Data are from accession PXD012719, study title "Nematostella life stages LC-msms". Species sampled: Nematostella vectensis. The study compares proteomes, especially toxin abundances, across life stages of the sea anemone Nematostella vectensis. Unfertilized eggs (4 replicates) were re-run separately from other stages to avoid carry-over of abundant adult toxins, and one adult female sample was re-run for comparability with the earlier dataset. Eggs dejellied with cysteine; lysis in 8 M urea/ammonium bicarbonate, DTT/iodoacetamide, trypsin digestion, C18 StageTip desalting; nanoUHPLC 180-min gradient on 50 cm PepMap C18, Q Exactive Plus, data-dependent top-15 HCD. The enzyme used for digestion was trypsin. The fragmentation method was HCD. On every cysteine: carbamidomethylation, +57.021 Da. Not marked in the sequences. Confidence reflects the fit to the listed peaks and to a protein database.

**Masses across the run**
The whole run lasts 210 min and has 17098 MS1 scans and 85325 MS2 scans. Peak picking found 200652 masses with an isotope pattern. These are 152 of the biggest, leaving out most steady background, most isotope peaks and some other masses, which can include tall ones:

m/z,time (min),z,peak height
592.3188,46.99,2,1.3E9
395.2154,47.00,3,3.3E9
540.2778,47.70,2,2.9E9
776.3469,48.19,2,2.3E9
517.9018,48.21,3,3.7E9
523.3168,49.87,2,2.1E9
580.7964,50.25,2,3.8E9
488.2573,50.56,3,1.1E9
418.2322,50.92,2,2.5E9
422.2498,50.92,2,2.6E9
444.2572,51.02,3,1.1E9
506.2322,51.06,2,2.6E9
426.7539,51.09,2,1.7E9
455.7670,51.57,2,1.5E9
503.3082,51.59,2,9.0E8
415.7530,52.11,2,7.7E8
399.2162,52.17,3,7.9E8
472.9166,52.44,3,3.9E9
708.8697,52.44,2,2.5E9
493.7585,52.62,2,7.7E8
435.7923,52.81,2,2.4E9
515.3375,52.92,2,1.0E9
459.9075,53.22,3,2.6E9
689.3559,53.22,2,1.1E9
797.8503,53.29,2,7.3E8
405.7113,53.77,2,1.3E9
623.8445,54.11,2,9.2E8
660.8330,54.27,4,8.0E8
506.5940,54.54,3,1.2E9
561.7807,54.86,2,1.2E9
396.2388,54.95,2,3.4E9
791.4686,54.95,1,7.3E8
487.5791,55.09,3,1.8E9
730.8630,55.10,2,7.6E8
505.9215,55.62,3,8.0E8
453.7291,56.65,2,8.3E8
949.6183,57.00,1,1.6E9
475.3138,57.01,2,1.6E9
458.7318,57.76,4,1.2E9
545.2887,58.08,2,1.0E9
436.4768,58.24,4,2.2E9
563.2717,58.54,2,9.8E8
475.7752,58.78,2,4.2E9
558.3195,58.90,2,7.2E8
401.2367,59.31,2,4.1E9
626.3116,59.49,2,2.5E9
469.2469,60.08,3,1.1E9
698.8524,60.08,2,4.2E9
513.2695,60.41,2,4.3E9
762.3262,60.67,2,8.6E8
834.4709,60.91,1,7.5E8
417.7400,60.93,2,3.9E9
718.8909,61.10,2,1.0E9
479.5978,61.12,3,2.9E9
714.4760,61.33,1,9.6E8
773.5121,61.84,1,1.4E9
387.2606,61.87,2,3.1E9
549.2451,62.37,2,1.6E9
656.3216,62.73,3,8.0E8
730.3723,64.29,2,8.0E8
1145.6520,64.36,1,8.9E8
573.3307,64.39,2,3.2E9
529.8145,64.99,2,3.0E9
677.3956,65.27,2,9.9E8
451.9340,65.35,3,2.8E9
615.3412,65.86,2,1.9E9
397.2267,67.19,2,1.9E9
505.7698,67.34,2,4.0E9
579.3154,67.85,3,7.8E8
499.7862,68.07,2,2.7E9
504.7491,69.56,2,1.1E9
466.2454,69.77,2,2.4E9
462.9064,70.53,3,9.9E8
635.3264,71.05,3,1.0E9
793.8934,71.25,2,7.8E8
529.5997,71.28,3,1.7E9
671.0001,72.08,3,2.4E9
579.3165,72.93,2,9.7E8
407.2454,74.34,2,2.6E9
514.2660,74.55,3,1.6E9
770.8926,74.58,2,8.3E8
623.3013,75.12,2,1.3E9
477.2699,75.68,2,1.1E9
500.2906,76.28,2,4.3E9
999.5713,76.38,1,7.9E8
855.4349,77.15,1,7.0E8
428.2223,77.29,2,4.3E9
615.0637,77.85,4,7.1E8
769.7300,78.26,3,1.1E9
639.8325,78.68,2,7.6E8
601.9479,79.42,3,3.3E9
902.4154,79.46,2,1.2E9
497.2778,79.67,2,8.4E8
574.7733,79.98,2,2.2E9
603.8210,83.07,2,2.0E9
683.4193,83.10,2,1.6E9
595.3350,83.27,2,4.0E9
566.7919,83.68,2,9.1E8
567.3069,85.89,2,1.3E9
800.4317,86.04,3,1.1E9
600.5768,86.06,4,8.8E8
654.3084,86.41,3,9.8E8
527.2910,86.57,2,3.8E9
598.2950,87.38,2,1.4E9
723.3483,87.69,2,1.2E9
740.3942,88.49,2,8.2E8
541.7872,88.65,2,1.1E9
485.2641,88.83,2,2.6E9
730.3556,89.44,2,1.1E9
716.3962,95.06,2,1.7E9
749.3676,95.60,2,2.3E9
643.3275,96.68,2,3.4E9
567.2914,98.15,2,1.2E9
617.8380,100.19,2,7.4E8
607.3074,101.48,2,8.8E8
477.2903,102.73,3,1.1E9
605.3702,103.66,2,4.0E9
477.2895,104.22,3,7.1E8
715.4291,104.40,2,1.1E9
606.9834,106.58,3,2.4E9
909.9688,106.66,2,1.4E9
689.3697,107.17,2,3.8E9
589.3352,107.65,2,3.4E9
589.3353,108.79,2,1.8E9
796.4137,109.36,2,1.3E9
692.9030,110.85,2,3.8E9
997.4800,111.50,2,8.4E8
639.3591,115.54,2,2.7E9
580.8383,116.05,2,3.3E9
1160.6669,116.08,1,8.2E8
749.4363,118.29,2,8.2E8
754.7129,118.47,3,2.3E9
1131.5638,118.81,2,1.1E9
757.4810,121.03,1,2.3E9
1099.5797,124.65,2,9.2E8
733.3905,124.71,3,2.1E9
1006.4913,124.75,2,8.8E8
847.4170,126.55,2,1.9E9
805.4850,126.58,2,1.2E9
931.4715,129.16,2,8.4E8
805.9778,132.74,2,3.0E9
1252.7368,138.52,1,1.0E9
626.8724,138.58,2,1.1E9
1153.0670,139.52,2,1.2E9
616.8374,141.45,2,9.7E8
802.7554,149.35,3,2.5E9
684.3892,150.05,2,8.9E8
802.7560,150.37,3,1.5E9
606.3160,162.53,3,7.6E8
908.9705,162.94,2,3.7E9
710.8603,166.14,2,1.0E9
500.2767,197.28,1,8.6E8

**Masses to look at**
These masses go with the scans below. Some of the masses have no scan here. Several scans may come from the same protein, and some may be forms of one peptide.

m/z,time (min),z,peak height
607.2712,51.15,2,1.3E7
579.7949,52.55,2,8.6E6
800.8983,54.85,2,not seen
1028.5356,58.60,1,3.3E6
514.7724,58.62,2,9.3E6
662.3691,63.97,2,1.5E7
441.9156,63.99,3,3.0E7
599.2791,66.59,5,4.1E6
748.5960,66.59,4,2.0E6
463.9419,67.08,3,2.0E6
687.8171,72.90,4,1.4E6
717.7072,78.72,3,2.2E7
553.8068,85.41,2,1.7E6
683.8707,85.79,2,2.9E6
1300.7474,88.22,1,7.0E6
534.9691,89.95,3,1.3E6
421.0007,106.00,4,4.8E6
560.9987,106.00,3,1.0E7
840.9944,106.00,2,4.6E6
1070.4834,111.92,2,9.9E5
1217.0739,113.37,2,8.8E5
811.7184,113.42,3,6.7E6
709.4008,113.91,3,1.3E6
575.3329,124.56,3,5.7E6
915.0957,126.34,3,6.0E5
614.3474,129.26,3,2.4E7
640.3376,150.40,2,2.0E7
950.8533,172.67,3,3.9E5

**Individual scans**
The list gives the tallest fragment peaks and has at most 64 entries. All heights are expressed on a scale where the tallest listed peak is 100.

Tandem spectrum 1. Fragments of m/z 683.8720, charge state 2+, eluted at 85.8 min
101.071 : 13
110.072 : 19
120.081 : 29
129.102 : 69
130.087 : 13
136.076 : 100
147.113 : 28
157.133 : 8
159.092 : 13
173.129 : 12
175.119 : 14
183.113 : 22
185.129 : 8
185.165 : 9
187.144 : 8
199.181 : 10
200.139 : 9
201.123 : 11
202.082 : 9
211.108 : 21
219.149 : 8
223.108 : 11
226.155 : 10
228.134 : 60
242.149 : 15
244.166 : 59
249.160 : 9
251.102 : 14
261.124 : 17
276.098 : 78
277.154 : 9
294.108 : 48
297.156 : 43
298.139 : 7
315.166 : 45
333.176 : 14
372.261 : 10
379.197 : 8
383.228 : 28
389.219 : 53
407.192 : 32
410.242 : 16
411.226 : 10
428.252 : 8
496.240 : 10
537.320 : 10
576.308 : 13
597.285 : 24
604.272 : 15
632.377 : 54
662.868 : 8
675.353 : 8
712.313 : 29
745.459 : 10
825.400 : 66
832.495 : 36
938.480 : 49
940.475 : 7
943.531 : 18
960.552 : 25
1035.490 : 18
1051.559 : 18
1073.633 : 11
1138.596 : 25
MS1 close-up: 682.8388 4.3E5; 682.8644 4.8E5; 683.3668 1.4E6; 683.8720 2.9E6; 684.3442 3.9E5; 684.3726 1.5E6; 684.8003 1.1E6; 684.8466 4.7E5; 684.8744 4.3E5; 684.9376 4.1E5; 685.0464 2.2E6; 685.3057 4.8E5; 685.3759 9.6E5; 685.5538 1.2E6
Ranked matches:
1) [+43.0058]-SYLQSLPYKPK (probable)
Source protein: Mitogen-activated protein kinase (NEMVEDRAFT_v1g116697, A7SFQ0)
Peaks accounted for:
* 147.11 = y(1)
* 244.17 = y(2)
* 372.26 = y(3)
* 632.38 = y(5)
* 745.46 = y(6)
* 832.50 = y(7)
* 960.55 = y(8)
* 1073.63 = y(9)
* 537.32 = y(9)^2
* 294.11 = b(2)
* 407.19 = b(3)
* 129.10 = y(1)-H2O
* 130.09 = y(1)-NH3
* 226.16 = y(2)-H2O
* 943.53 = y(8)-NH3
* 276.10 = b(2)-H2O
* 604.27 = b(5)-H2O
* 379.20 = a(3)
* 675.35 = p-NH3^2
* 389.22 = PYK internal
* 101.07 = imm Q
* 136.08 = imm Y

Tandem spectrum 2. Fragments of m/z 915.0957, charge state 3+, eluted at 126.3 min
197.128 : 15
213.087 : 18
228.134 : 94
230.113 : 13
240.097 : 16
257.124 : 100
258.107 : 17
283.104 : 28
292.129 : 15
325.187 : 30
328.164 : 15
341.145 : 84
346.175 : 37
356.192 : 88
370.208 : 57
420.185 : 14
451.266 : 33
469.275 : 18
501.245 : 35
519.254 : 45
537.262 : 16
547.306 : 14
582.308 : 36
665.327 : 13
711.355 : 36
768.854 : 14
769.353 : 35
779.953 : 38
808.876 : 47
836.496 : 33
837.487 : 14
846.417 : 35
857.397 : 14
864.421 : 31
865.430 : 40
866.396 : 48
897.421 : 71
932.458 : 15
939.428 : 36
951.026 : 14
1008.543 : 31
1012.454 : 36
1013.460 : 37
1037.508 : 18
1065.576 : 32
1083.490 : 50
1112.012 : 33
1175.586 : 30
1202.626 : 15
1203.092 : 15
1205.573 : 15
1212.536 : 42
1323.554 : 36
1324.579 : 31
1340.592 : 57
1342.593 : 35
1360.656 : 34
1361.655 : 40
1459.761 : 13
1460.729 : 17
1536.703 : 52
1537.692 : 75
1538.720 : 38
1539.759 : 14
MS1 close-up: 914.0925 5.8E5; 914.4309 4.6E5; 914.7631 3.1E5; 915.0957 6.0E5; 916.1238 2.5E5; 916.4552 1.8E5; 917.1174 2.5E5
Ranked matches:
1) VQQYPFTPDQ[+0.9840]PVQEADWEMYLR at M+2 (uncertain)
2) VQQYPFTPDQPVQEADWEMYLR at M+3 (outside chance)
Either deamidation, or the instrument picked a heavier isotope.
Source protein: Replication factor C subunit 3 (NEMVEDRAFT_v1g166966, A7S695)
Fragments explained for the leading candidate:
* 451.27 = y(3)
* 582.31 = y(4)
* 711.36 = y(5)
* 897.42 = y(6)
* 1012.45 = y(7)
* 1083.49 = y(8)
* 1212.54 = y(9)
* 1340.59 = y(10)
* 1536.70 = y(12)
* 768.85 = y(12)^2
* 939.43 = y(15)^2
* 1112.01 = y(18)^2
* 228.13 = b(2)
* 356.19 = b(3)
* 519.25 = b(4)
* 864.42 = b(7)
* 1323.55 = y(10)-NH3
* 501.25 = b(4)-H2O
* 846.42 = b(7)-H2O
* 325.19 = PVQ internal
* 328.16 = PFT-H2O internal
* 346.18 = PFT internal
* 420.19 = QQY internal
* 769.35 = y(12)^2 M+1
* 865.43 = b(7) M+1
* 1013.46 = y(7) M+1

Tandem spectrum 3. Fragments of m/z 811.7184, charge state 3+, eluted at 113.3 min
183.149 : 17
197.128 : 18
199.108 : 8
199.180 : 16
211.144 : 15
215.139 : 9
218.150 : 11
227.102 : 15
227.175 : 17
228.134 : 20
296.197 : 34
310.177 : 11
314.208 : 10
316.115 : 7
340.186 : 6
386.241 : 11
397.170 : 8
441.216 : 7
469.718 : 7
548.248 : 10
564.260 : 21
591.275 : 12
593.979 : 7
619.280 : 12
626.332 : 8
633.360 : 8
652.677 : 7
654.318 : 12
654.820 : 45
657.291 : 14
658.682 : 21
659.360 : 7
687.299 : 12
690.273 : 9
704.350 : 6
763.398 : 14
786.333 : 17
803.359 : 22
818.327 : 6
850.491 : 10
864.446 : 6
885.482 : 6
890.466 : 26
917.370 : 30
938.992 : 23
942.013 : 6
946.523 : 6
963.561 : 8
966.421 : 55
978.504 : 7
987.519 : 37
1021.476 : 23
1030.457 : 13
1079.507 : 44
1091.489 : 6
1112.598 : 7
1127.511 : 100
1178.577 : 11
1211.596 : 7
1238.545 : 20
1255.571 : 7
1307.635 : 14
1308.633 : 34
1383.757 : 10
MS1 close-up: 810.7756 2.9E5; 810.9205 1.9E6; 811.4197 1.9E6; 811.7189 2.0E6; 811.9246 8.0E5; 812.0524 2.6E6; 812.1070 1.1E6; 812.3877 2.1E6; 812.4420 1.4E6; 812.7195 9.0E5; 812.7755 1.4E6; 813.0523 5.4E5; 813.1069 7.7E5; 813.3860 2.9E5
Ranked matches:
1) AEDMKDIYIVQPLMETDMYK (secure)
Source protein: Mitogen-activated protein kinase (NEMVEDRAFT_v1g116697, A7SFQ0)
Peaks accounted for:
* 310.18 = y(2)
* 441.22 = y(3)
* 657.29 = y(5)
* 786.33 = y(6)
* 917.37 = y(7)
* 1030.46 = y(8)
* 1127.51 = y(9)
* 564.26 = y(9)^2
* 1255.57 = y(10)
* 316.12 = b(3)
* 690.27 = b(6)
* 803.36 = b(7)
* 966.42 = b(8)
* 1079.51 = b(9)
* 1178.58 = b(10)
* 1238.55 = y(10)-NH3
* 619.28 = y(10)-H2O^2
* 687.30 = PLMETD internal

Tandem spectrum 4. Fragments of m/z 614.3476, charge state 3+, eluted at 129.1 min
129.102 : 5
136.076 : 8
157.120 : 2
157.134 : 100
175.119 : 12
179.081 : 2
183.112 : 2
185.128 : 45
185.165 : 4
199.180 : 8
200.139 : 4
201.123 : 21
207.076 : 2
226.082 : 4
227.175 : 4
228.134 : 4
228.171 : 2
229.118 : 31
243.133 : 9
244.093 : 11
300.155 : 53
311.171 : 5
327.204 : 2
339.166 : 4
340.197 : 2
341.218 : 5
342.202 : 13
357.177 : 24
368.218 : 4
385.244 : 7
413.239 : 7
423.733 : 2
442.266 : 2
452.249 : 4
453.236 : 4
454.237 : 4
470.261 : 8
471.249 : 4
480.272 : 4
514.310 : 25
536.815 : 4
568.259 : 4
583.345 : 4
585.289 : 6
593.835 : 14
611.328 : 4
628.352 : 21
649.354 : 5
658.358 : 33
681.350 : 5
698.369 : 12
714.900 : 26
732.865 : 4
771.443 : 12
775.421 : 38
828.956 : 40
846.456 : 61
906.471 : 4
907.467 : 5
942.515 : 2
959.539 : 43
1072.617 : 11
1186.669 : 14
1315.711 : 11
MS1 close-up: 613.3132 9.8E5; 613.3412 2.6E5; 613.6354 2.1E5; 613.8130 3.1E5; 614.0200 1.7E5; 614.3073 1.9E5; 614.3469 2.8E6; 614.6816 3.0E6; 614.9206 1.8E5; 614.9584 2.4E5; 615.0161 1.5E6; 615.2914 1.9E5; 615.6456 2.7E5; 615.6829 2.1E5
Ranked matches:
1) ALDLIENLLAFNPNKR (secure)
Source protein: Mitogen-activated protein kinase (NEMVEDRAFT_v1g116697, A7SFQ0)
Peaks accounted for:
* 175.12 = y(1)
* 514.31 = y(4)
* 628.35 = y(5)
* 775.42 = y(6)
* 846.46 = y(7)
* 423.73 = y(7)^2
* 959.54 = y(8)
* 480.27 = y(8)^2
* 1072.62 = y(9)
* 536.82 = y(9)^2
* 1186.67 = y(10)
* 593.84 = y(10)^2
* 1315.71 = y(11)
* 658.36 = y(11)^2
* 714.90 = y(12)^2
* 771.44 = y(13)^2
* 828.96 = y(14)^2
* 185.13 = b(2)
* 300.16 = b(3)
* 413.24 = b(4)
* 611.33 = y(5)-NH3
* 942.52 = y(8)-NH3
* 649.35 = y(11)-H2O^2
* 157.13 = a(2)
* 385.24 = a(4)
* 199.18 = LI-CO internal
* 200.14 = NL-CO internal
* 201.12 = LD-CO internal
* 226.08 = EN-H2O internal
* 227.18 = LI internal
* 228.13 = NL internal
* 229.12 = LD internal
* 243.13 = IE internal
* 244.09 = EN internal
* 339.17 = IEN-H2O internal
* 340.20 = PNK internal
* 341.22 = NLL internal
* 342.20 = LDL internal
* 357.18 = IEN internal
* 454.24 = NPNK internal
* 470.26 = LIEN internal

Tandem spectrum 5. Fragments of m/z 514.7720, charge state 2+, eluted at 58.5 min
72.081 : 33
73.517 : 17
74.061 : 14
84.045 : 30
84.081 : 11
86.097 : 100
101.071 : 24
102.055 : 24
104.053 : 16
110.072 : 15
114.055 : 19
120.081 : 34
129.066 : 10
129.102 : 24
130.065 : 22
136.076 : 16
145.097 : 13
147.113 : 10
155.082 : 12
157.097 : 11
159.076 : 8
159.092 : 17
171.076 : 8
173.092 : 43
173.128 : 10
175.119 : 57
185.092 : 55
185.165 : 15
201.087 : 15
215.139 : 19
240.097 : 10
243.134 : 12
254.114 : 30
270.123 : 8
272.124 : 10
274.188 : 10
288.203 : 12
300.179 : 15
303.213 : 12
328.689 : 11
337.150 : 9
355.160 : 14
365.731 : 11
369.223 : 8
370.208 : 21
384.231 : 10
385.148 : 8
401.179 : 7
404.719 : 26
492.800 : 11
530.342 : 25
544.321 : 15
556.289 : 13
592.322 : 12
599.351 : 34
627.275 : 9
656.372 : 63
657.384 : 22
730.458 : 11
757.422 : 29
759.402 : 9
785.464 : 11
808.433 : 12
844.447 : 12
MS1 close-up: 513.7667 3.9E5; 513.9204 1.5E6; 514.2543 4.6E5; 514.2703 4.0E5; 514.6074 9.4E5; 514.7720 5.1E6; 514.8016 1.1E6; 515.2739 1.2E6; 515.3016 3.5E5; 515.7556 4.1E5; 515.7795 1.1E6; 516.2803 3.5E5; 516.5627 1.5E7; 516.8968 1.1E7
Ranked matches:
1) [+42.0106]-AASTGPEVVR (secure)
Source protein: Mitogen-activated protein kinase (NEMVEDRAFT_v1g116697, A7SFQ0)
Peaks accounted for:
* 175.12 = y(1)
* 274.19 = y(2)
* 599.35 = y(5)
* 300.18 = y(5)^2
* 656.37 = y(6)
* 328.69 = y(6)^2
* 757.42 = y(7)
* 844.45 = y(8)
* 114.06 = b(1)
* 185.09 = b(2)
* 272.12 = b(3)
* 370.21 = y(7)-H2O^2
* 254.11 = b(3)-H2O
* 355.16 = b(4)-H2O
* 157.10 = a(2)
* 72.08 = imm V
* 74.06 = imm T
* 84.05 = imm E-H2O
* 102.06 = imm E

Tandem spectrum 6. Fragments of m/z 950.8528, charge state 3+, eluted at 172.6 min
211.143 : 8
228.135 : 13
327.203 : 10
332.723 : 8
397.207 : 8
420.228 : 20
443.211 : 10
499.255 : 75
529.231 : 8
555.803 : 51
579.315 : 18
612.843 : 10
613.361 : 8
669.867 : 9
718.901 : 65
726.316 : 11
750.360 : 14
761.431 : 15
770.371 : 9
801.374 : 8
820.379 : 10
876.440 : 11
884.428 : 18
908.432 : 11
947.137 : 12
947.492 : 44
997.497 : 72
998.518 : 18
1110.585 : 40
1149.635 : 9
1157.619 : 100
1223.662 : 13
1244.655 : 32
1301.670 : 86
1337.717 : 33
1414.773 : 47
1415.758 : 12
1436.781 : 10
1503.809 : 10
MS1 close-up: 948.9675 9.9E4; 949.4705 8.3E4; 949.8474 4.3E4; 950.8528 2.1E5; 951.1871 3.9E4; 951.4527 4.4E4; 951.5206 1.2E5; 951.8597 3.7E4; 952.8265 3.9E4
Ranked matches:
1) HYLDQLNLILNVLGSPIADDLLCIK (secure)
Source protein: Mitogen-activated protein kinase (NEMVEDRAFT_v1g116697, A7SFQ0)
Peaks accounted for:
* 420.23 = y(3)
* 761.43 = y(6)
* 876.44 = y(7)
* 947.49 = y(8)
* 1157.62 = y(10)
* 579.32 = y(10)^2
* 1244.66 = y(11)
* 1301.67 = y(12)
* 1414.77 = y(13)
* 529.23 = b(4)
* 770.37 = b(6)
* 884.43 = b(7)
* 997.50 = b(8)
* 499.26 = b(8)^2
* 1110.59 = b(9)
* 555.80 = b(9)^2
* 1223.66 = b(10)
* 1337.72 = b(11)
* 1436.78 = b(12)
* 718.90 = b(12)^2
* 211.14 = PI internal
* 228.14 = LN internal
* 327.20 = LNV internal
* 397.21 = PIAD internal

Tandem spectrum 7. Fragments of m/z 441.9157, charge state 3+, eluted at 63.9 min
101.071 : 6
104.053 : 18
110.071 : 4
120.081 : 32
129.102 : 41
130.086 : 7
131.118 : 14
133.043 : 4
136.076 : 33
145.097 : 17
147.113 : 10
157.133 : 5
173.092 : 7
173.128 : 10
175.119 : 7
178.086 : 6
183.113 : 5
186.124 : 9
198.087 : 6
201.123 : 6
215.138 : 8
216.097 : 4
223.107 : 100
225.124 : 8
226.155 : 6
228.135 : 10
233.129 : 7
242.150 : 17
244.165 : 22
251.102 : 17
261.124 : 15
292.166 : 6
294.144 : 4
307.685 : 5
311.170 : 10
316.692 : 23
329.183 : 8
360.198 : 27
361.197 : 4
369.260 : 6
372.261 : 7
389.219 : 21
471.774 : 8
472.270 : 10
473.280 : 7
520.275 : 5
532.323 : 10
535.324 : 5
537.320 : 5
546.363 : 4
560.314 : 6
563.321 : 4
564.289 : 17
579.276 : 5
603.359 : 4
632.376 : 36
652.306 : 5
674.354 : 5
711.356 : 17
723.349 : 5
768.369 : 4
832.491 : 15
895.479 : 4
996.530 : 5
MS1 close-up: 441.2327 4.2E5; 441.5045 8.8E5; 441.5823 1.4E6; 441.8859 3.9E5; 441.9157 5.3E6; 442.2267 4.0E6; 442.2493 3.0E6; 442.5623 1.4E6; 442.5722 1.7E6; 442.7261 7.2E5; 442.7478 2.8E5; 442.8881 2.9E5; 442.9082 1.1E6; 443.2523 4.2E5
Compared with scan 1, the neutral mass is about 43.00 Da lighter. Recurring here: that scan's y(1), y(2), y(3), y(5), y(7) and y(9)^2. Shifted by that mass: that scan's b(2) to 251.10.
Ranked matches:
1) SYLQSLPYKPK (secure)
Source protein: Mitogen-activated protein kinase (NEMVEDRAFT_v1g116697, A7SFQ0)
Peaks accounted for:
* 147.11 = y(1)
* 244.17 = y(2)
* 372.26 = y(3)
* 535.32 = y(4)
* 632.38 = y(5)
* 316.69 = y(5)^2
* 832.49 = y(7)
* 537.32 = y(9)^2
* 251.10 = b(2)
* 579.28 = b(5)
* 129.10 = y(1)-H2O
* 130.09 = y(1)-NH3
* 226.16 = y(2)-H2O
* 471.77 = y(8)-H2O^2
* 472.27 = y(8)-NH3^2
* 674.35 = b(6)-H2O
* 223.11 = a(2)
* 173.13 = SL-CO internal
* 183.11 = SL-H2O internal
* 198.09 = QS-H2O internal
* 201.12 = SL internal
* 216.10 = QS internal
* 233.13 = PY-CO internal
* 242.15 = LQ internal
* 261.12 = PY internal
* 292.17 = YK internal
* 311.17 = LQS-H2O internal
* 329.18 = LQS internal
* 389.22 = PYK internal
* 101.07 = imm Q
* 136.08 = imm Y

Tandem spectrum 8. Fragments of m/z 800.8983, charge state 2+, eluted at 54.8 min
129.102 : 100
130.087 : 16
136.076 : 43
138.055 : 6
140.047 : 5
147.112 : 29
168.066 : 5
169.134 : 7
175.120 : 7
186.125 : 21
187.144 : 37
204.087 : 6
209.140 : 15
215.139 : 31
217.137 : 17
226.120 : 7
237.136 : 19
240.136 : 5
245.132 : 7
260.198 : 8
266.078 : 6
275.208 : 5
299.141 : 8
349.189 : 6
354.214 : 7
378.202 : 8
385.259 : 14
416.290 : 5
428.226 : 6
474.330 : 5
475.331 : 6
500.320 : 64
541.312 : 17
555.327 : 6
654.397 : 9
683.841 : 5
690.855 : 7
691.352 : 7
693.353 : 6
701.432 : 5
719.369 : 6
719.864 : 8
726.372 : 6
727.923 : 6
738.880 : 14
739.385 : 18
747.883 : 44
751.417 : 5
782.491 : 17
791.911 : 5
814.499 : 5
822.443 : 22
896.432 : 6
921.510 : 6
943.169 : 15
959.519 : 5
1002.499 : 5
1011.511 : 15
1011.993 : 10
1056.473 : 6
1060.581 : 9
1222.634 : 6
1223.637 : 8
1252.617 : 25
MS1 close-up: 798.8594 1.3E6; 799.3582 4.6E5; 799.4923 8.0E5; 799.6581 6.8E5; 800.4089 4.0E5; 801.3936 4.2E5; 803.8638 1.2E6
Ranked matches:
1) YGKSDEVYNEGVLK (secure)
Source protein: NAD-dependent epimerase/dehydratase domain-containing protein (NEMVEDRAFT_v1g182064, A7RUD0)
Peaks accounted for:
* 147.11 = y(1)
* 260.20 = y(2)
* 416.29 = y(4)
* 822.44 = y(7)
* 921.51 = y(8)
* 1252.62 = y(11)
* 690.86 = y(12)^2
* 719.37 = y(13)^2
* 349.19 = b(3)
* 1056.47 = b(9)
* 129.10 = y(1)-H2O
* 130.09 = y(1)-NH3
* 136.08 = imm Y
* 691.35 = y(12)^2 M+1
* 719.86 = y(13)^2 M+1

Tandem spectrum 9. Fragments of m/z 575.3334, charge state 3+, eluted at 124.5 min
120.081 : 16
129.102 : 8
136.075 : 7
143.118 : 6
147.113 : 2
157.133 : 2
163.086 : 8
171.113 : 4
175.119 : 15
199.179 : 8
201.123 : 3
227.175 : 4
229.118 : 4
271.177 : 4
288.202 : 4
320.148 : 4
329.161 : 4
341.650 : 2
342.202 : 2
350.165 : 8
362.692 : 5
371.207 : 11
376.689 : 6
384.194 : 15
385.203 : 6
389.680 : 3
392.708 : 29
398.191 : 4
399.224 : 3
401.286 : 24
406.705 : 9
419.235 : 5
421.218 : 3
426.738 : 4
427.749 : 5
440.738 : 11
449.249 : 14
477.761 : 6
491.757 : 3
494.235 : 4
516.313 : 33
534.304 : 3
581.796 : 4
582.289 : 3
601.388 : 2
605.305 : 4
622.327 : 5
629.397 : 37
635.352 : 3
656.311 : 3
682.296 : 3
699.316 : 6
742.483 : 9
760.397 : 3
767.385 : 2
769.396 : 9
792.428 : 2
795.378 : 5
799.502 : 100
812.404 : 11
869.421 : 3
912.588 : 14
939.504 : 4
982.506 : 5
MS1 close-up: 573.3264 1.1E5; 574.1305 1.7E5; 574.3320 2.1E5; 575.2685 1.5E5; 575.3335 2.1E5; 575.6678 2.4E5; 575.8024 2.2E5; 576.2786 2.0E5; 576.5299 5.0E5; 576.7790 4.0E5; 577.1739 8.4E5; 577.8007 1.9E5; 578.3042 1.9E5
Ranked matches:
1) [+43.0058]-FKHENIIGILDIIR (uncertain)
2) FK[+43.0058]HENIIGILDIIR (outside chance)
The site of the modification is ambiguous.
Source protein: Mitogen-activated protein kinase (NEMVEDRAFT_v1g116697, A7SFQ0)
Fragments explained for the leading candidate:
* 175.12 = y(1)
* 288.20 = y(2)
* 401.29 = y(3)
* 516.31 = y(4)
* 629.40 = y(5)
* 742.48 = y(6)
* 799.50 = y(7)
* 912.59 = y(8)
* 699.32 = b(5)
* 350.17 = b(5)^2
* 812.40 = b(6)
* 406.71 = b(6)^2
* 982.51 = b(8)
* 491.76 = b(8)^2
* 271.18 = y(2)-NH3
* 682.30 = b(5)-NH3
* 341.65 = b(5)-NH3^2
* 795.38 = b(6)-NH3
* 398.19 = b(6)-NH3^2
* 163.09 = a(1)
* 143.12 = IG-CO internal
* 171.11 = IG internal
* 199.18 = II-CO internal
* 201.12 = LD-CO internal
* 227.18 = II internal
* 229.12 = LD internal
* 342.20 = ILD internal
* 399.22 = GILD internal
* 494.24 = HENI internal
* 120.08 = imm F

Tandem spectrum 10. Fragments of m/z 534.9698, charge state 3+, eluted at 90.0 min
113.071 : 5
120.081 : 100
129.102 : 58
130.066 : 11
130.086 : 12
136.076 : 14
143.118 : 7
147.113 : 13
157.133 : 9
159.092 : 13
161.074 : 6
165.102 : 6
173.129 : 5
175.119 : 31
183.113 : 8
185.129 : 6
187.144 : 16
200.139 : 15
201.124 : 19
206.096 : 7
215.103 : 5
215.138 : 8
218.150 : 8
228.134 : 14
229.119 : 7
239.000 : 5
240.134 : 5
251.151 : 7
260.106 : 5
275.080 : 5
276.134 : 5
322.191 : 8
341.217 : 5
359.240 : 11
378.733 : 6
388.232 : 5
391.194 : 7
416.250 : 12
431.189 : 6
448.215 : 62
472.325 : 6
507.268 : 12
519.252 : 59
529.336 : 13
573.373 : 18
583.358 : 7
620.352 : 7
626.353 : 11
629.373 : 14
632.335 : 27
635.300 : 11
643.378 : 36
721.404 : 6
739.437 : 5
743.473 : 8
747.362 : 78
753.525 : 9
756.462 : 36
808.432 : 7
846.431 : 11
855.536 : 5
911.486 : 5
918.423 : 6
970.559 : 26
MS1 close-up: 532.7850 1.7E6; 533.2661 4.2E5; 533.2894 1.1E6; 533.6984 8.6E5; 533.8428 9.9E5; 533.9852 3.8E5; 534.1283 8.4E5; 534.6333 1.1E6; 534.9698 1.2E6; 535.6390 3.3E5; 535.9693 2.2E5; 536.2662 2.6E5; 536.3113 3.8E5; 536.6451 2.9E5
Ranked matches:
1) KSSIINLVDLAGSER at M+1 (secure)
Source protein: Kinesin-like protein 6 (NEMVEDRAFT_v1g245960, A7SL10)
Peaks accounted for:
* 175.12 = y(1)
* 391.19 = y(3)
* 448.22 = y(4)
* 519.25 = y(5)
* 632.34 = y(6)
* 747.36 = y(7)
* 846.43 = y(8)
* 416.25 = b(4)
* 529.34 = b(5)
* 643.38 = b(6)
* 322.19 = b(6)^2
* 756.46 = b(7)
* 378.73 = b(7)^2
* 855.54 = b(8)
* 970.56 = b(9)
* 431.19 = y(4)-NH3
* 626.35 = b(6)-NH3
* 739.44 = b(7)-NH3
* 157.13 = LA-CO internal
* 173.13 = SI-CO internal
* 183.11 = SI-H2O internal
* 185.13 = LA internal
* 200.14 = IN-CO internal
* 201.12 = SI internal
* 215.10 = VD internal
* 228.13 = IN internal
* 229.12 = DL internal
* 341.22 = IIN internal

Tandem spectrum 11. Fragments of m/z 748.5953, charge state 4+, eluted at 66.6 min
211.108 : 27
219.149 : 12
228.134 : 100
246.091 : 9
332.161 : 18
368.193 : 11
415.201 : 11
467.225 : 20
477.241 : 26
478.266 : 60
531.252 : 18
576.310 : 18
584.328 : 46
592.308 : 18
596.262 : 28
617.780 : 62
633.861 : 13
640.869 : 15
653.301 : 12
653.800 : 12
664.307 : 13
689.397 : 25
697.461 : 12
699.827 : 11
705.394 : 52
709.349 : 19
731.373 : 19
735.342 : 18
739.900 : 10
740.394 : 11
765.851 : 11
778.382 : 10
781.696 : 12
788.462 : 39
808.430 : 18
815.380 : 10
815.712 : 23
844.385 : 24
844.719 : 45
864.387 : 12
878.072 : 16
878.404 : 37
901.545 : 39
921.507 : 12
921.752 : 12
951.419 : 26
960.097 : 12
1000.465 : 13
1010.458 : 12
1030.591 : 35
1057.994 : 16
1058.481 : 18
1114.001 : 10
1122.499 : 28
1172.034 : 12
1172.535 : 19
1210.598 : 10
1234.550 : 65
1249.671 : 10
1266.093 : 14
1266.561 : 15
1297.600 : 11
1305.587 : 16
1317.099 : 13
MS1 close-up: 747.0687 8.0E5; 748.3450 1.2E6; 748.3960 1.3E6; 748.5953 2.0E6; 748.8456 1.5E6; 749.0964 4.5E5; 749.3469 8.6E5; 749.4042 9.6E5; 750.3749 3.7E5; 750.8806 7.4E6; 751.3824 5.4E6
Ranked matches:
1) LNMTSTVEDSNDKHLAPWSEACNKDK at M+1 (secure)
Source protein: NAD-dependent epimerase/dehydratase domain-containing protein (NEMVEDRAFT_v1g182064, A7RUD0)
Peaks accounted for:
* 664.31 = y(5)
* 735.34 = y(6)
* 864.39 = y(7)
* 951.42 = y(8)
* 1234.55 = y(10)
* 617.78 = y(10)^2
* 1305.59 = y(11)
* 653.30 = y(11)^2
* 778.38 = y(13)^2
* 1000.47 = y(17)^2
* 1057.99 = y(18)^2
* 1122.50 = y(19)^2
* 1172.03 = y(20)^2
* 781.70 = y(20)^3
* 815.38 = y(21)^3
* 1266.09 = y(22)^2
* 844.39 = y(22)^3
* 878.07 = y(23)^3
* 921.75 = y(24)^3
* 228.13 = b(2)
* 1114.00 = y(19)-NH3^2
* 211.11 = b(2)-NH3
* 653.80 = y(11)^2 M+1
* 815.71 = y(21)^3 M+1
* 844.72 = y(22)^3 M+1
* 878.40 = y(23)^3 M+1
* 1172.54 = y(20)^2 M+1

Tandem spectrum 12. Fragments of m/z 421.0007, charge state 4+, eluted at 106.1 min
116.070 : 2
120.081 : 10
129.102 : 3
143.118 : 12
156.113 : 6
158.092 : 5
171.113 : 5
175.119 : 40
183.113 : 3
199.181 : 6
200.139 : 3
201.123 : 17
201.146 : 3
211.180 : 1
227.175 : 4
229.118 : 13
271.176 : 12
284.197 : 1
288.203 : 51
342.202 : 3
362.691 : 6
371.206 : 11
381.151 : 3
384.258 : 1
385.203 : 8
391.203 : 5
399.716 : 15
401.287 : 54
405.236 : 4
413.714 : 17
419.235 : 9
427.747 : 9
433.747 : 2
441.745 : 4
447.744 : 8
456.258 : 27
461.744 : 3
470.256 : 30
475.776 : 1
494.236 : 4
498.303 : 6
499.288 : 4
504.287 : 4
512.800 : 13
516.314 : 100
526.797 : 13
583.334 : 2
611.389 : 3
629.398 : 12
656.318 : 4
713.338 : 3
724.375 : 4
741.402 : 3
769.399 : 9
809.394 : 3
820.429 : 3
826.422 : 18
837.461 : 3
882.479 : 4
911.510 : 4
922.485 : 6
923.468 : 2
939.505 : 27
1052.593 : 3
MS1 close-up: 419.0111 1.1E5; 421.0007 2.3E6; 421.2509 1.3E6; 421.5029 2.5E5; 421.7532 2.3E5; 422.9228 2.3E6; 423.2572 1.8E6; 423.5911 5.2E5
Ranked matches:
1) FKHENIIGILDIIR (secure)
Source protein: Mitogen-activated protein kinase (NEMVEDRAFT_v1g116697, A7SFQ0)
Peaks accounted for:
* 175.12 = y(1)
* 288.20 = y(2)
* 401.29 = y(3)
* 201.15 = y(3)^2
* 516.31 = y(4)
* 629.40 = y(5)
* 656.32 = b(5)
* 769.40 = b(6)
* 385.20 = b(6)^2
* 882.48 = b(7)
* 441.75 = b(7)^2
* 939.51 = b(8)
* 470.26 = b(8)^2
* 1052.59 = b(9)
* 526.80 = b(9)^2
* 583.33 = b(10)^2
* 158.09 = y(1)-NH3
* 271.18 = y(2)-NH3
* 384.26 = y(3)-NH3
* 498.30 = y(4)-H2O
* 499.29 = y(4)-NH3
* 611.39 = y(5)-H2O
* 922.49 = b(8)-NH3
* 461.74 = b(8)-NH3^2
* 741.40 = a(6)
* 911.51 = a(8)
* 143.12 = IG-CO internal
* 171.11 = IG internal
* 199.18 = II-CO internal
* 201.12 = LD-CO internal
* 227.18 = II internal
* 229.12 = LD internal
* 284.20 = IIG internal
* 342.20 = ILD internal
* 381.15 = HEN internal
* 494.24 = HENI internal
* 120.08 = imm F

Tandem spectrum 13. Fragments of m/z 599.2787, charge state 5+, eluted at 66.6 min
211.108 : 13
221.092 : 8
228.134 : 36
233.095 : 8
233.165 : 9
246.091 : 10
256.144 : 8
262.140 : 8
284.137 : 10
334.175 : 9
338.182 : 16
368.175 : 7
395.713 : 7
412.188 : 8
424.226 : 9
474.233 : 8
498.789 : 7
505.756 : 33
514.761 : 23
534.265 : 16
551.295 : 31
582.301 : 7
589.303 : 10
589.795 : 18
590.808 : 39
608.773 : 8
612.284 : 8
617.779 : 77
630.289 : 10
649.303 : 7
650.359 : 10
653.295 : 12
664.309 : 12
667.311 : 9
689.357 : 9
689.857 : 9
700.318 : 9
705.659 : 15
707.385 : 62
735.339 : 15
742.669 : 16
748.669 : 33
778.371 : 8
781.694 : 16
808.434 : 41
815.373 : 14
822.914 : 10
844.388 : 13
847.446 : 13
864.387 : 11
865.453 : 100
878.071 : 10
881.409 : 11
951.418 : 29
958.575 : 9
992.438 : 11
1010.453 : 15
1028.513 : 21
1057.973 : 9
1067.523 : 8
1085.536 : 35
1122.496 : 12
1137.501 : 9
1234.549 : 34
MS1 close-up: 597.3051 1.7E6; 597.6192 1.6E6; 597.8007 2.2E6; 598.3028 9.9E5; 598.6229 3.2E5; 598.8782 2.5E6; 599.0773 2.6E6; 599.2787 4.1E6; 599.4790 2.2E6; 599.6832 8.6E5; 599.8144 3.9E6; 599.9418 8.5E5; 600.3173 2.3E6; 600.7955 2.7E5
Ranked matches:
1) LNMTSTVEDSNDKHLAPWSEACNKDK at M+2 (secure)
Source protein: NAD-dependent epimerase/dehydratase domain-containing protein (NEMVEDRAFT_v1g182064, A7RUD0)
Peaks accounted for:
* 262.14 = y(2)
* 664.31 = y(5)
* 735.34 = y(6)
* 368.18 = y(6)^2
* 864.39 = y(7)
* 951.42 = y(8)
* 1137.50 = y(9)
* 1234.55 = y(10)
* 617.78 = y(10)^2
* 412.19 = y(10)^3
* 653.30 = y(11)^2
* 778.37 = y(13)^2
* 667.31 = y(17)^3
* 1057.97 = y(18)^2
* 705.66 = y(18)^3
* 1122.50 = y(19)^2
* 748.67 = y(19)^3
* 781.69 = y(20)^3
* 815.37 = y(21)^3
* 844.39 = y(22)^3
* 878.07 = y(23)^3
* 228.13 = b(2)
* 608.77 = y(10)-H2O^2
* 211.11 = b(2)-NH3
* 630.29 = b(6)-H2O

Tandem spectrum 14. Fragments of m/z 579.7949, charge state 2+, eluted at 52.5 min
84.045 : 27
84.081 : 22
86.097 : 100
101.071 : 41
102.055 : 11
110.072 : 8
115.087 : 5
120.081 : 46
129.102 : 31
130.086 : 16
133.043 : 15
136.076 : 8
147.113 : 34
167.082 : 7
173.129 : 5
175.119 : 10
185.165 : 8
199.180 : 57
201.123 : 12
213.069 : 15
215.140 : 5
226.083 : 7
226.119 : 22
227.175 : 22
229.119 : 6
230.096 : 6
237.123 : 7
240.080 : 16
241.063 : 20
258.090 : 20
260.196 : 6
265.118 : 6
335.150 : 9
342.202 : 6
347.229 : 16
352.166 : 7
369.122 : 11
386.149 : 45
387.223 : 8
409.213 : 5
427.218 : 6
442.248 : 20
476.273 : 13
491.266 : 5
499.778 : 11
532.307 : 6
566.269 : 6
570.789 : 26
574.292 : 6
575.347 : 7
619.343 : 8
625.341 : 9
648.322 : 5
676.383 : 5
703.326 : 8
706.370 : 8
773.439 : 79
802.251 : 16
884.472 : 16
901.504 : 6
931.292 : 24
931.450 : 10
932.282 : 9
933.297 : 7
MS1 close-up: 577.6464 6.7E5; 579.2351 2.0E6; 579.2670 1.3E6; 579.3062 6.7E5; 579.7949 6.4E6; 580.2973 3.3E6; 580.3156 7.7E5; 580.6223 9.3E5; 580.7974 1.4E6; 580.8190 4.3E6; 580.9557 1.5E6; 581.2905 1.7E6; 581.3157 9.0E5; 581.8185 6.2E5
Ranked matches:
1) CPQPTVESLK (secure)
Source protein: NAD-dependent epimerase/dehydratase domain-containing protein (NEMVEDRAFT_v1g182064, A7RUD0)
Peaks accounted for:
* 147.11 = y(1)
* 260.20 = y(2)
* 347.23 = y(3)
* 476.27 = y(4)
* 575.35 = y(5)
* 676.38 = y(6)
* 773.44 = y(7)
* 387.22 = y(7)^2
* 901.50 = y(8)
* 499.78 = y(9)^2
* 258.09 = b(2)
* 386.15 = b(3)
* 129.10 = y(1)-H2O
* 130.09 = y(1)-NH3
* 884.47 = y(8)-NH3
* 442.25 = y(8)-H2O^2
* 491.27 = y(9)-NH3^2
* 240.08 = b(2)-H2O
* 369.12 = b(3)-NH3
* 133.04 = a(1)
* 230.10 = a(2)
* 570.79 = p-H2O^2
* 173.13 = TV-CO internal
* 201.12 = TV internal
* 226.12 = PQ internal
* 229.12 = VE internal
* 427.22 = PTVE internal
* 84.05 = imm E-H2O
* 84.08 = imm K-NH3
* 86.10 = imm L/I
* 101.07 = imm Q
* 102.06 = imm E

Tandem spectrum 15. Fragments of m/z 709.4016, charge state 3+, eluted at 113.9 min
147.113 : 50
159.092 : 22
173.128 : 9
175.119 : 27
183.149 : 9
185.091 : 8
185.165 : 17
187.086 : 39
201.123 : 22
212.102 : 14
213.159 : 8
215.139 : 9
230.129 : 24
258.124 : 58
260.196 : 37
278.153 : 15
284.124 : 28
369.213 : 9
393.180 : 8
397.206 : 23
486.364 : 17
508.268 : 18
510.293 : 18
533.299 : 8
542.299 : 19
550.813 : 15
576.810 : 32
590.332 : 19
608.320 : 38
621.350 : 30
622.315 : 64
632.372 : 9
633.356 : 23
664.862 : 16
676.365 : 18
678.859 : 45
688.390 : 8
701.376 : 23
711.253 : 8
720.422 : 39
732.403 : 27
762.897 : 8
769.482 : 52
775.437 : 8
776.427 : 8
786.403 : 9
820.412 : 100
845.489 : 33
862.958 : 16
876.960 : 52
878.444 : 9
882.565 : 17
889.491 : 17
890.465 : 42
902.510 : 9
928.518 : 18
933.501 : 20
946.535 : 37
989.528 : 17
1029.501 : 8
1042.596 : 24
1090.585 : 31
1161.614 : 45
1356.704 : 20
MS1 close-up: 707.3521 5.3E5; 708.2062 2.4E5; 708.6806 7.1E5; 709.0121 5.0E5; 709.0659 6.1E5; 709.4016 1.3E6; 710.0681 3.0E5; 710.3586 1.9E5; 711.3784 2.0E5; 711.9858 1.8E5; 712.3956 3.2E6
Ranked matches:
1) GRLYELLTHCIPADIIIK at M+1 (secure)
Source protein: Replication factor C subunit 3 (NEMVEDRAFT_v1g166966, A7S695)
Peaks accounted for:
* 147.11 = y(1)
* 260.20 = y(2)
* 486.36 = y(4)
* 769.48 = y(7)
* 882.57 = y(8)
* 1042.60 = y(9)
* 590.33 = y(10)^2
* 732.40 = b(6)
* 845.49 = b(7)
* 946.54 = b(8)
* 542.30 = b(9)^2
* 622.32 = b(10)^2
* 1356.70 = b(11)
* 678.86 = b(11)^2
* 762.90 = b(13)^2
* 820.41 = b(14)^2
* 876.96 = b(15)^2
* 933.50 = b(16)^2
* 688.39 = y(12)-H2O^2
* 928.52 = b(8)-H2O
* 533.30 = b(9)-H2O^2
* 215.14 = LT internal
* 284.12 = PAD internal
* 397.21 = IPAD internal
* 510.29 = PADII internal

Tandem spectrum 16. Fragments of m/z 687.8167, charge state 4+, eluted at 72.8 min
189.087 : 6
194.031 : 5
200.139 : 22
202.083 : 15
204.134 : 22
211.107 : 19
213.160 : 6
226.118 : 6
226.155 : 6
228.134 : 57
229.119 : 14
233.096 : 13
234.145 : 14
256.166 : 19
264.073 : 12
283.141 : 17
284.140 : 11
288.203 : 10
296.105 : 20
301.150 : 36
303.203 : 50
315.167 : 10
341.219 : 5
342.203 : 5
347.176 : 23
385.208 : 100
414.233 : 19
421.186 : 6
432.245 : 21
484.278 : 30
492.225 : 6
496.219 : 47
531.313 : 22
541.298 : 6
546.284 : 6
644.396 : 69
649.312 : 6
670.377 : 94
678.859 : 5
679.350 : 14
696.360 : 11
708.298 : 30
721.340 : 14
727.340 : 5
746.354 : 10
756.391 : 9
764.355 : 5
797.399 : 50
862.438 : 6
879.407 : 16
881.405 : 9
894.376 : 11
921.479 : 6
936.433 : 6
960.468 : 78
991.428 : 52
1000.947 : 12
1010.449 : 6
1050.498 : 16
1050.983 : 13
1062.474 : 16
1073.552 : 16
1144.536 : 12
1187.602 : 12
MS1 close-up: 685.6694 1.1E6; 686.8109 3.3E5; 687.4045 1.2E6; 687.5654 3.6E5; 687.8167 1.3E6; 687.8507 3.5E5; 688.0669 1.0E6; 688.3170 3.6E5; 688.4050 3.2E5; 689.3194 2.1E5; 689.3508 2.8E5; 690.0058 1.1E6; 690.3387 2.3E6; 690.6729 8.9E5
Ranked matches:
1) LNMTSTVEDSNDKHLAPWSEACNK at M+1 (probable)
Source protein: NAD-dependent epimerase/dehydratase domain-containing protein (NEMVEDRAFT_v1g182064, A7RUD0)
Peaks accounted for:
* 421.19 = y(3)
* 492.23 = y(4)
* 708.30 = y(6)
* 894.38 = y(7)
* 496.22 = y(8)^2
* 1062.47 = y(9)
* 936.43 = y(16)^2
* 1000.95 = y(17)^2
* 228.13 = b(2)
* 991.43 = b(9)
* 211.11 = b(2)-NH3
* 200.14 = a(2)

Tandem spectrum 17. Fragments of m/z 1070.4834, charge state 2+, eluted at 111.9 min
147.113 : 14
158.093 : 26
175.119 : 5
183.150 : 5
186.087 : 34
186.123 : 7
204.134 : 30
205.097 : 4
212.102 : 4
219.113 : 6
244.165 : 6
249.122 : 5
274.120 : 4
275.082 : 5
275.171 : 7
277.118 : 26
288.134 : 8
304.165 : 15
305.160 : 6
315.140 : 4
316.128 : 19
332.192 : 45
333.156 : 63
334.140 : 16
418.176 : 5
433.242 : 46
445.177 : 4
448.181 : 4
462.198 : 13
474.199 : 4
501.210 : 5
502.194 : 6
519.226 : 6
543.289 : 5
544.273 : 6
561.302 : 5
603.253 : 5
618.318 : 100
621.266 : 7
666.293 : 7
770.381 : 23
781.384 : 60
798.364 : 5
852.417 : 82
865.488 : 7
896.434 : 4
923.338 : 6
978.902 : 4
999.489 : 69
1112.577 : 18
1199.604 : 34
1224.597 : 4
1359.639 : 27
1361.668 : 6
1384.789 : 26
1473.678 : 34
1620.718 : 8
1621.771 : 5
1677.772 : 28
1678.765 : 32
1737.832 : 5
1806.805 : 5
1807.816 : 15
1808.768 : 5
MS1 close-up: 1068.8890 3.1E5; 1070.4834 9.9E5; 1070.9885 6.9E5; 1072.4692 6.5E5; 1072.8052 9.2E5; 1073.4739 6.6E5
Ranked matches:
1) NAFEGFNCSLFAYGQTGAGK at M+1 (secure)
Source protein: Kinesin-like protein 6 (NEMVEDRAFT_v1g245960, A7SL10)
Peaks accounted for:
* 147.11 = y(1)
* 204.13 = y(2)
* 275.17 = y(3)
* 332.19 = y(4)
* 433.24 = y(5)
* 561.30 = y(6)
* 618.32 = y(7)
* 781.38 = y(8)
* 852.42 = y(9)
* 999.49 = y(10)
* 1112.58 = y(11)
* 1199.60 = y(12)
* 1359.64 = y(13)
* 1473.68 = y(14)
* 1677.77 = y(16)
* 1806.81 = y(17)
* 186.09 = b(2)
* 333.16 = b(3)
* 462.20 = b(4)
* 519.23 = b(5)
* 666.29 = b(6)
* 186.12 = y(2)-H2O
* 543.29 = y(6)-H2O
* 544.27 = y(6)-NH3
* 315.14 = b(3)-H2O
* 316.13 = b(3)-NH3
* 445.18 = b(4)-NH3
* 501.21 = b(5)-H2O
* 502.19 = b(5)-NH3
* 923.34 = b(8)-NH3
* 158.09 = a(2)
* 305.16 = a(3)
* 205.10 = GF internal
* 219.11 = AF internal
* 249.12 = FE-CO internal
* 275.08 = NC internal
* 277.12 = FE internal
* 334.14 = FEG internal
* 448.18 = EGFN internal
* 1678.77 = y(16) M+1
* 1807.82 = y(17) M+1

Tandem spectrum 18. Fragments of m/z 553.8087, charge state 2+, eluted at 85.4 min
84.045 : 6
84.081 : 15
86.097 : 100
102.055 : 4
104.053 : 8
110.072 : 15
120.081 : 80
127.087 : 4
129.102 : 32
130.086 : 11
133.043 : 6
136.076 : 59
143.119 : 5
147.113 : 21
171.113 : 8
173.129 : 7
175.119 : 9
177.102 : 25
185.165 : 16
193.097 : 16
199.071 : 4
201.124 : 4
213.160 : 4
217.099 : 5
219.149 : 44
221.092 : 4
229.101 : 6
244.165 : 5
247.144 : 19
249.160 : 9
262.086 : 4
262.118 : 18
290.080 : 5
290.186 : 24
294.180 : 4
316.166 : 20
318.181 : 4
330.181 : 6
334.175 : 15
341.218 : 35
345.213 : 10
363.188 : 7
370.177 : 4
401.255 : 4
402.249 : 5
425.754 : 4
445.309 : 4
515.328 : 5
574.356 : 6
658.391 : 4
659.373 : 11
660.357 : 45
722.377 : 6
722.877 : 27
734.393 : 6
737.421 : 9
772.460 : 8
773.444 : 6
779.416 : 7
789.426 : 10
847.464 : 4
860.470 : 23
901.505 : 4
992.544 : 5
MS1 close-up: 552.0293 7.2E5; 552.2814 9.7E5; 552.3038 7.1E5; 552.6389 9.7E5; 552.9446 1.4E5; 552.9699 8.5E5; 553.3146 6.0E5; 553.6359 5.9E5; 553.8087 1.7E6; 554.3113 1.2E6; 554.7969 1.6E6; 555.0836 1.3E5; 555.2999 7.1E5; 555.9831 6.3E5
Ranked matches:
1) VFSIPSISEK (secure)
Source protein: Kinesin-like protein 6 (NEMVEDRAFT_v1g245960, A7SL10)
Peaks accounted for:
* 147.11 = y(1)
* 363.19 = y(3)
* 660.36 = y(6)
* 773.44 = y(7)
* 860.47 = y(8)
* 247.14 = b(2)
* 334.18 = b(3)
* 129.10 = y(1)-H2O
* 130.09 = y(1)-NH3
* 316.17 = b(3)-H2O
* 219.15 = a(2)
* 173.13 = SI-CO internal
* 201.12 = SI internal
* 84.05 = imm E-H2O
* 84.08 = imm K-NH3
* 86.10 = imm L/I
* 102.06 = imm E
* 120.08 = imm F

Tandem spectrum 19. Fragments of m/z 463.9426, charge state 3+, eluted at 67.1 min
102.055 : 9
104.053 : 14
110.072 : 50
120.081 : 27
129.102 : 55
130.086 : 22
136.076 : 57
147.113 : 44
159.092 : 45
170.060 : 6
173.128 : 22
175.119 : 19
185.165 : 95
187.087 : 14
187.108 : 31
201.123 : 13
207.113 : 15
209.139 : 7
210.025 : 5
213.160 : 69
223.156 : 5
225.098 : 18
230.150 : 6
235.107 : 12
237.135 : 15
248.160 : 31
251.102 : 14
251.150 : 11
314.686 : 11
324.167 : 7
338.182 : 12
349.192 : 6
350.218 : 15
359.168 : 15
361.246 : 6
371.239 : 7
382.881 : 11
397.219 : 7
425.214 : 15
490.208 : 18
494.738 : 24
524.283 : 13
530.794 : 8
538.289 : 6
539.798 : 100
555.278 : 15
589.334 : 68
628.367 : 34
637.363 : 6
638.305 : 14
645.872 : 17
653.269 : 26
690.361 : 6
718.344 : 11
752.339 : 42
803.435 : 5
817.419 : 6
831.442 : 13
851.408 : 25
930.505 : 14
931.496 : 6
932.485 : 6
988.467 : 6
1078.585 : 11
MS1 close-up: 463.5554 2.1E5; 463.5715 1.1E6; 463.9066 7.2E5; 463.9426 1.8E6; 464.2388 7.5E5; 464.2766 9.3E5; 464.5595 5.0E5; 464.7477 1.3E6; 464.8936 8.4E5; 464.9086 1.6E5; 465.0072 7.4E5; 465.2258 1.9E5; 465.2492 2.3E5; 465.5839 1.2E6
Ranked matches:
1) VLVPYRDSVLTK (secure)
Source protein: Kinesin-like protein 6 (NEMVEDRAFT_v1g245960, A7SL10)
Peaks accounted for:
* 147.11 = y(1)
* 248.16 = y(2)
* 361.25 = y(3)
* 1078.59 = y(9)
* 539.80 = y(9)^2
* 589.33 = y(10)^2
* 645.87 = y(11)^2
* 213.16 = b(2)
* 930.51 = b(8)
* 129.10 = y(1)-H2O
* 130.09 = y(1)-NH3
* 230.15 = y(2)-H2O
* 530.79 = y(9)-H2O^2
* 637.36 = y(11)-NH3^2
* 185.17 = a(2)
* 187.11 = SV internal
* 359.17 = RDS internal
* 136.08 = imm Y

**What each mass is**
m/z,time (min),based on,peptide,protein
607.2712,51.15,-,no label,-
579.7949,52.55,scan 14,CPQPTVESLK,NAD-dependent epimerase/dehydratase domain-containing protein (A7RUD0)
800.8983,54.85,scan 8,YGKSDEVYNEGVLK,NAD-dependent epimerase/dehydratase domain-containing protein (A7RUD0)
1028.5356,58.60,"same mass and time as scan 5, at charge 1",[+42.0106]-AASTGPEVVR,Mitogen-activated protein kinase (A7SFQ0)
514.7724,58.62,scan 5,[+42.0106]-AASTGPEVVR,Mitogen-activated protein kinase (A7SFQ0)
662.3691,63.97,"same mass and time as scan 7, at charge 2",SYLQSLPYKPK,Mitogen-activated protein kinase (A7SFQ0)
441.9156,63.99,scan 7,SYLQSLPYKPK,Mitogen-activated protein kinase (A7SFQ0)
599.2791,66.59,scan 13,LNMTSTVEDSNDKHLAPWSEACNKDK at M+2,NAD-dependent epimerase/dehydratase domain-containing protein (A7RUD0)
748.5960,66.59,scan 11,LNMTSTVEDSNDKHLAPWSEACNKDK at M+1,NAD-dependent epimerase/dehydratase domain-containing protein (A7RUD0)
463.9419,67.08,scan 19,VLVPYRDSVLTK,Kinesin-like protein 6 (A7SL10)
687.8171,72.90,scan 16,LNMTSTVEDSNDKHLAPWSEACNK at M+1,NAD-dependent epimerase/dehydratase domain-containing protein (A7RUD0)
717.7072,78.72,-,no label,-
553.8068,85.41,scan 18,VFSIPSISEK,Kinesin-like protein 6 (A7SL10)
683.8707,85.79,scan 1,[+43.0058]-SYLQSLPYKPK,Mitogen-activated protein kinase (A7SFQ0)
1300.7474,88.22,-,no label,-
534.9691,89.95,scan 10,KSSIINLVDLAGSER at M+1,Kinesin-like protein 6 (A7SL10)
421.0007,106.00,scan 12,FKHENIIGILDIIR,Mitogen-activated protein kinase (A7SFQ0)
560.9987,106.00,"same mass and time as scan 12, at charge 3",FKHENIIGILDIIR,Mitogen-activated protein kinase (A7SFQ0)
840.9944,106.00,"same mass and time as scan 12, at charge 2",FKHENIIGILDIIR,Mitogen-activated protein kinase (A7SFQ0)
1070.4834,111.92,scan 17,NAFEGFNCSLFAYGQTGAGK at M+1,Kinesin-like protein 6 (A7SL10)
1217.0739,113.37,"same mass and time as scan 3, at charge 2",AEDMKDIYIVQPLMETDMYK,Mitogen-activated protein kinase (A7SFQ0)
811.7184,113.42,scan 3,AEDMKDIYIVQPLMETDMYK,Mitogen-activated protein kinase (A7SFQ0)
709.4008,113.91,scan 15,GRLYELLTHCIPADIIIK at M+1,Replication factor C subunit 3 (A7S695)
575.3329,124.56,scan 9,[+43.0058]-FKHENIIGILDIIR (site uncertain),Mitogen-activated protein kinase (A7SFQ0)
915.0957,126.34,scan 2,VQQYPFTPDQ[+0.9840]PVQEADWEMYLR at M+2 (uncertain),Replication factor C subunit 3 (A7S695)
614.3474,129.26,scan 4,ALDLIENLLAFNPNKR,Mitogen-activated protein kinase (A7SFQ0)
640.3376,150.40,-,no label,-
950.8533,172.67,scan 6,HYLDQLNLILNVLGSPIADDLLCIK,Mitogen-activated protein kinase (A7SFQ0)

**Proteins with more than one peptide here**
- Scans 1, 3, 4, 5, 6, 7, 9 and 12: 6 peptides of Mitogen-activated protein kinase (NEMVEDRAFT_v1g116697, A7SFQ0). These scans cover residues 2-11, 74-87, 91-110, 228-252, 258-268 and 282-297 of its 347 residues.
- Scans 2 and 15: 2 peptides of Replication factor C subunit 3 (NEMVEDRAFT_v1g166966, A7S695). These scans cover residues 235-256 and 276-293 of its 355 residues.
- Scans 8, 11, 13, 14 and 16: 4 peptides of NAD-dependent epimerase/dehydratase domain-containing protein (NEMVEDRAFT_v1g182064, A7RUD0). These scans cover residues 94-107, 278-303 and 339-348 of its 368 residues.
- Scans 10, 17, 18 and 19: 4 peptides of Kinesin-like protein 6 (NEMVEDRAFT_v1g245960, A7SL10). These scans cover residues 94-113, 249-263, 304-315 and 816-825 of its 983 residues.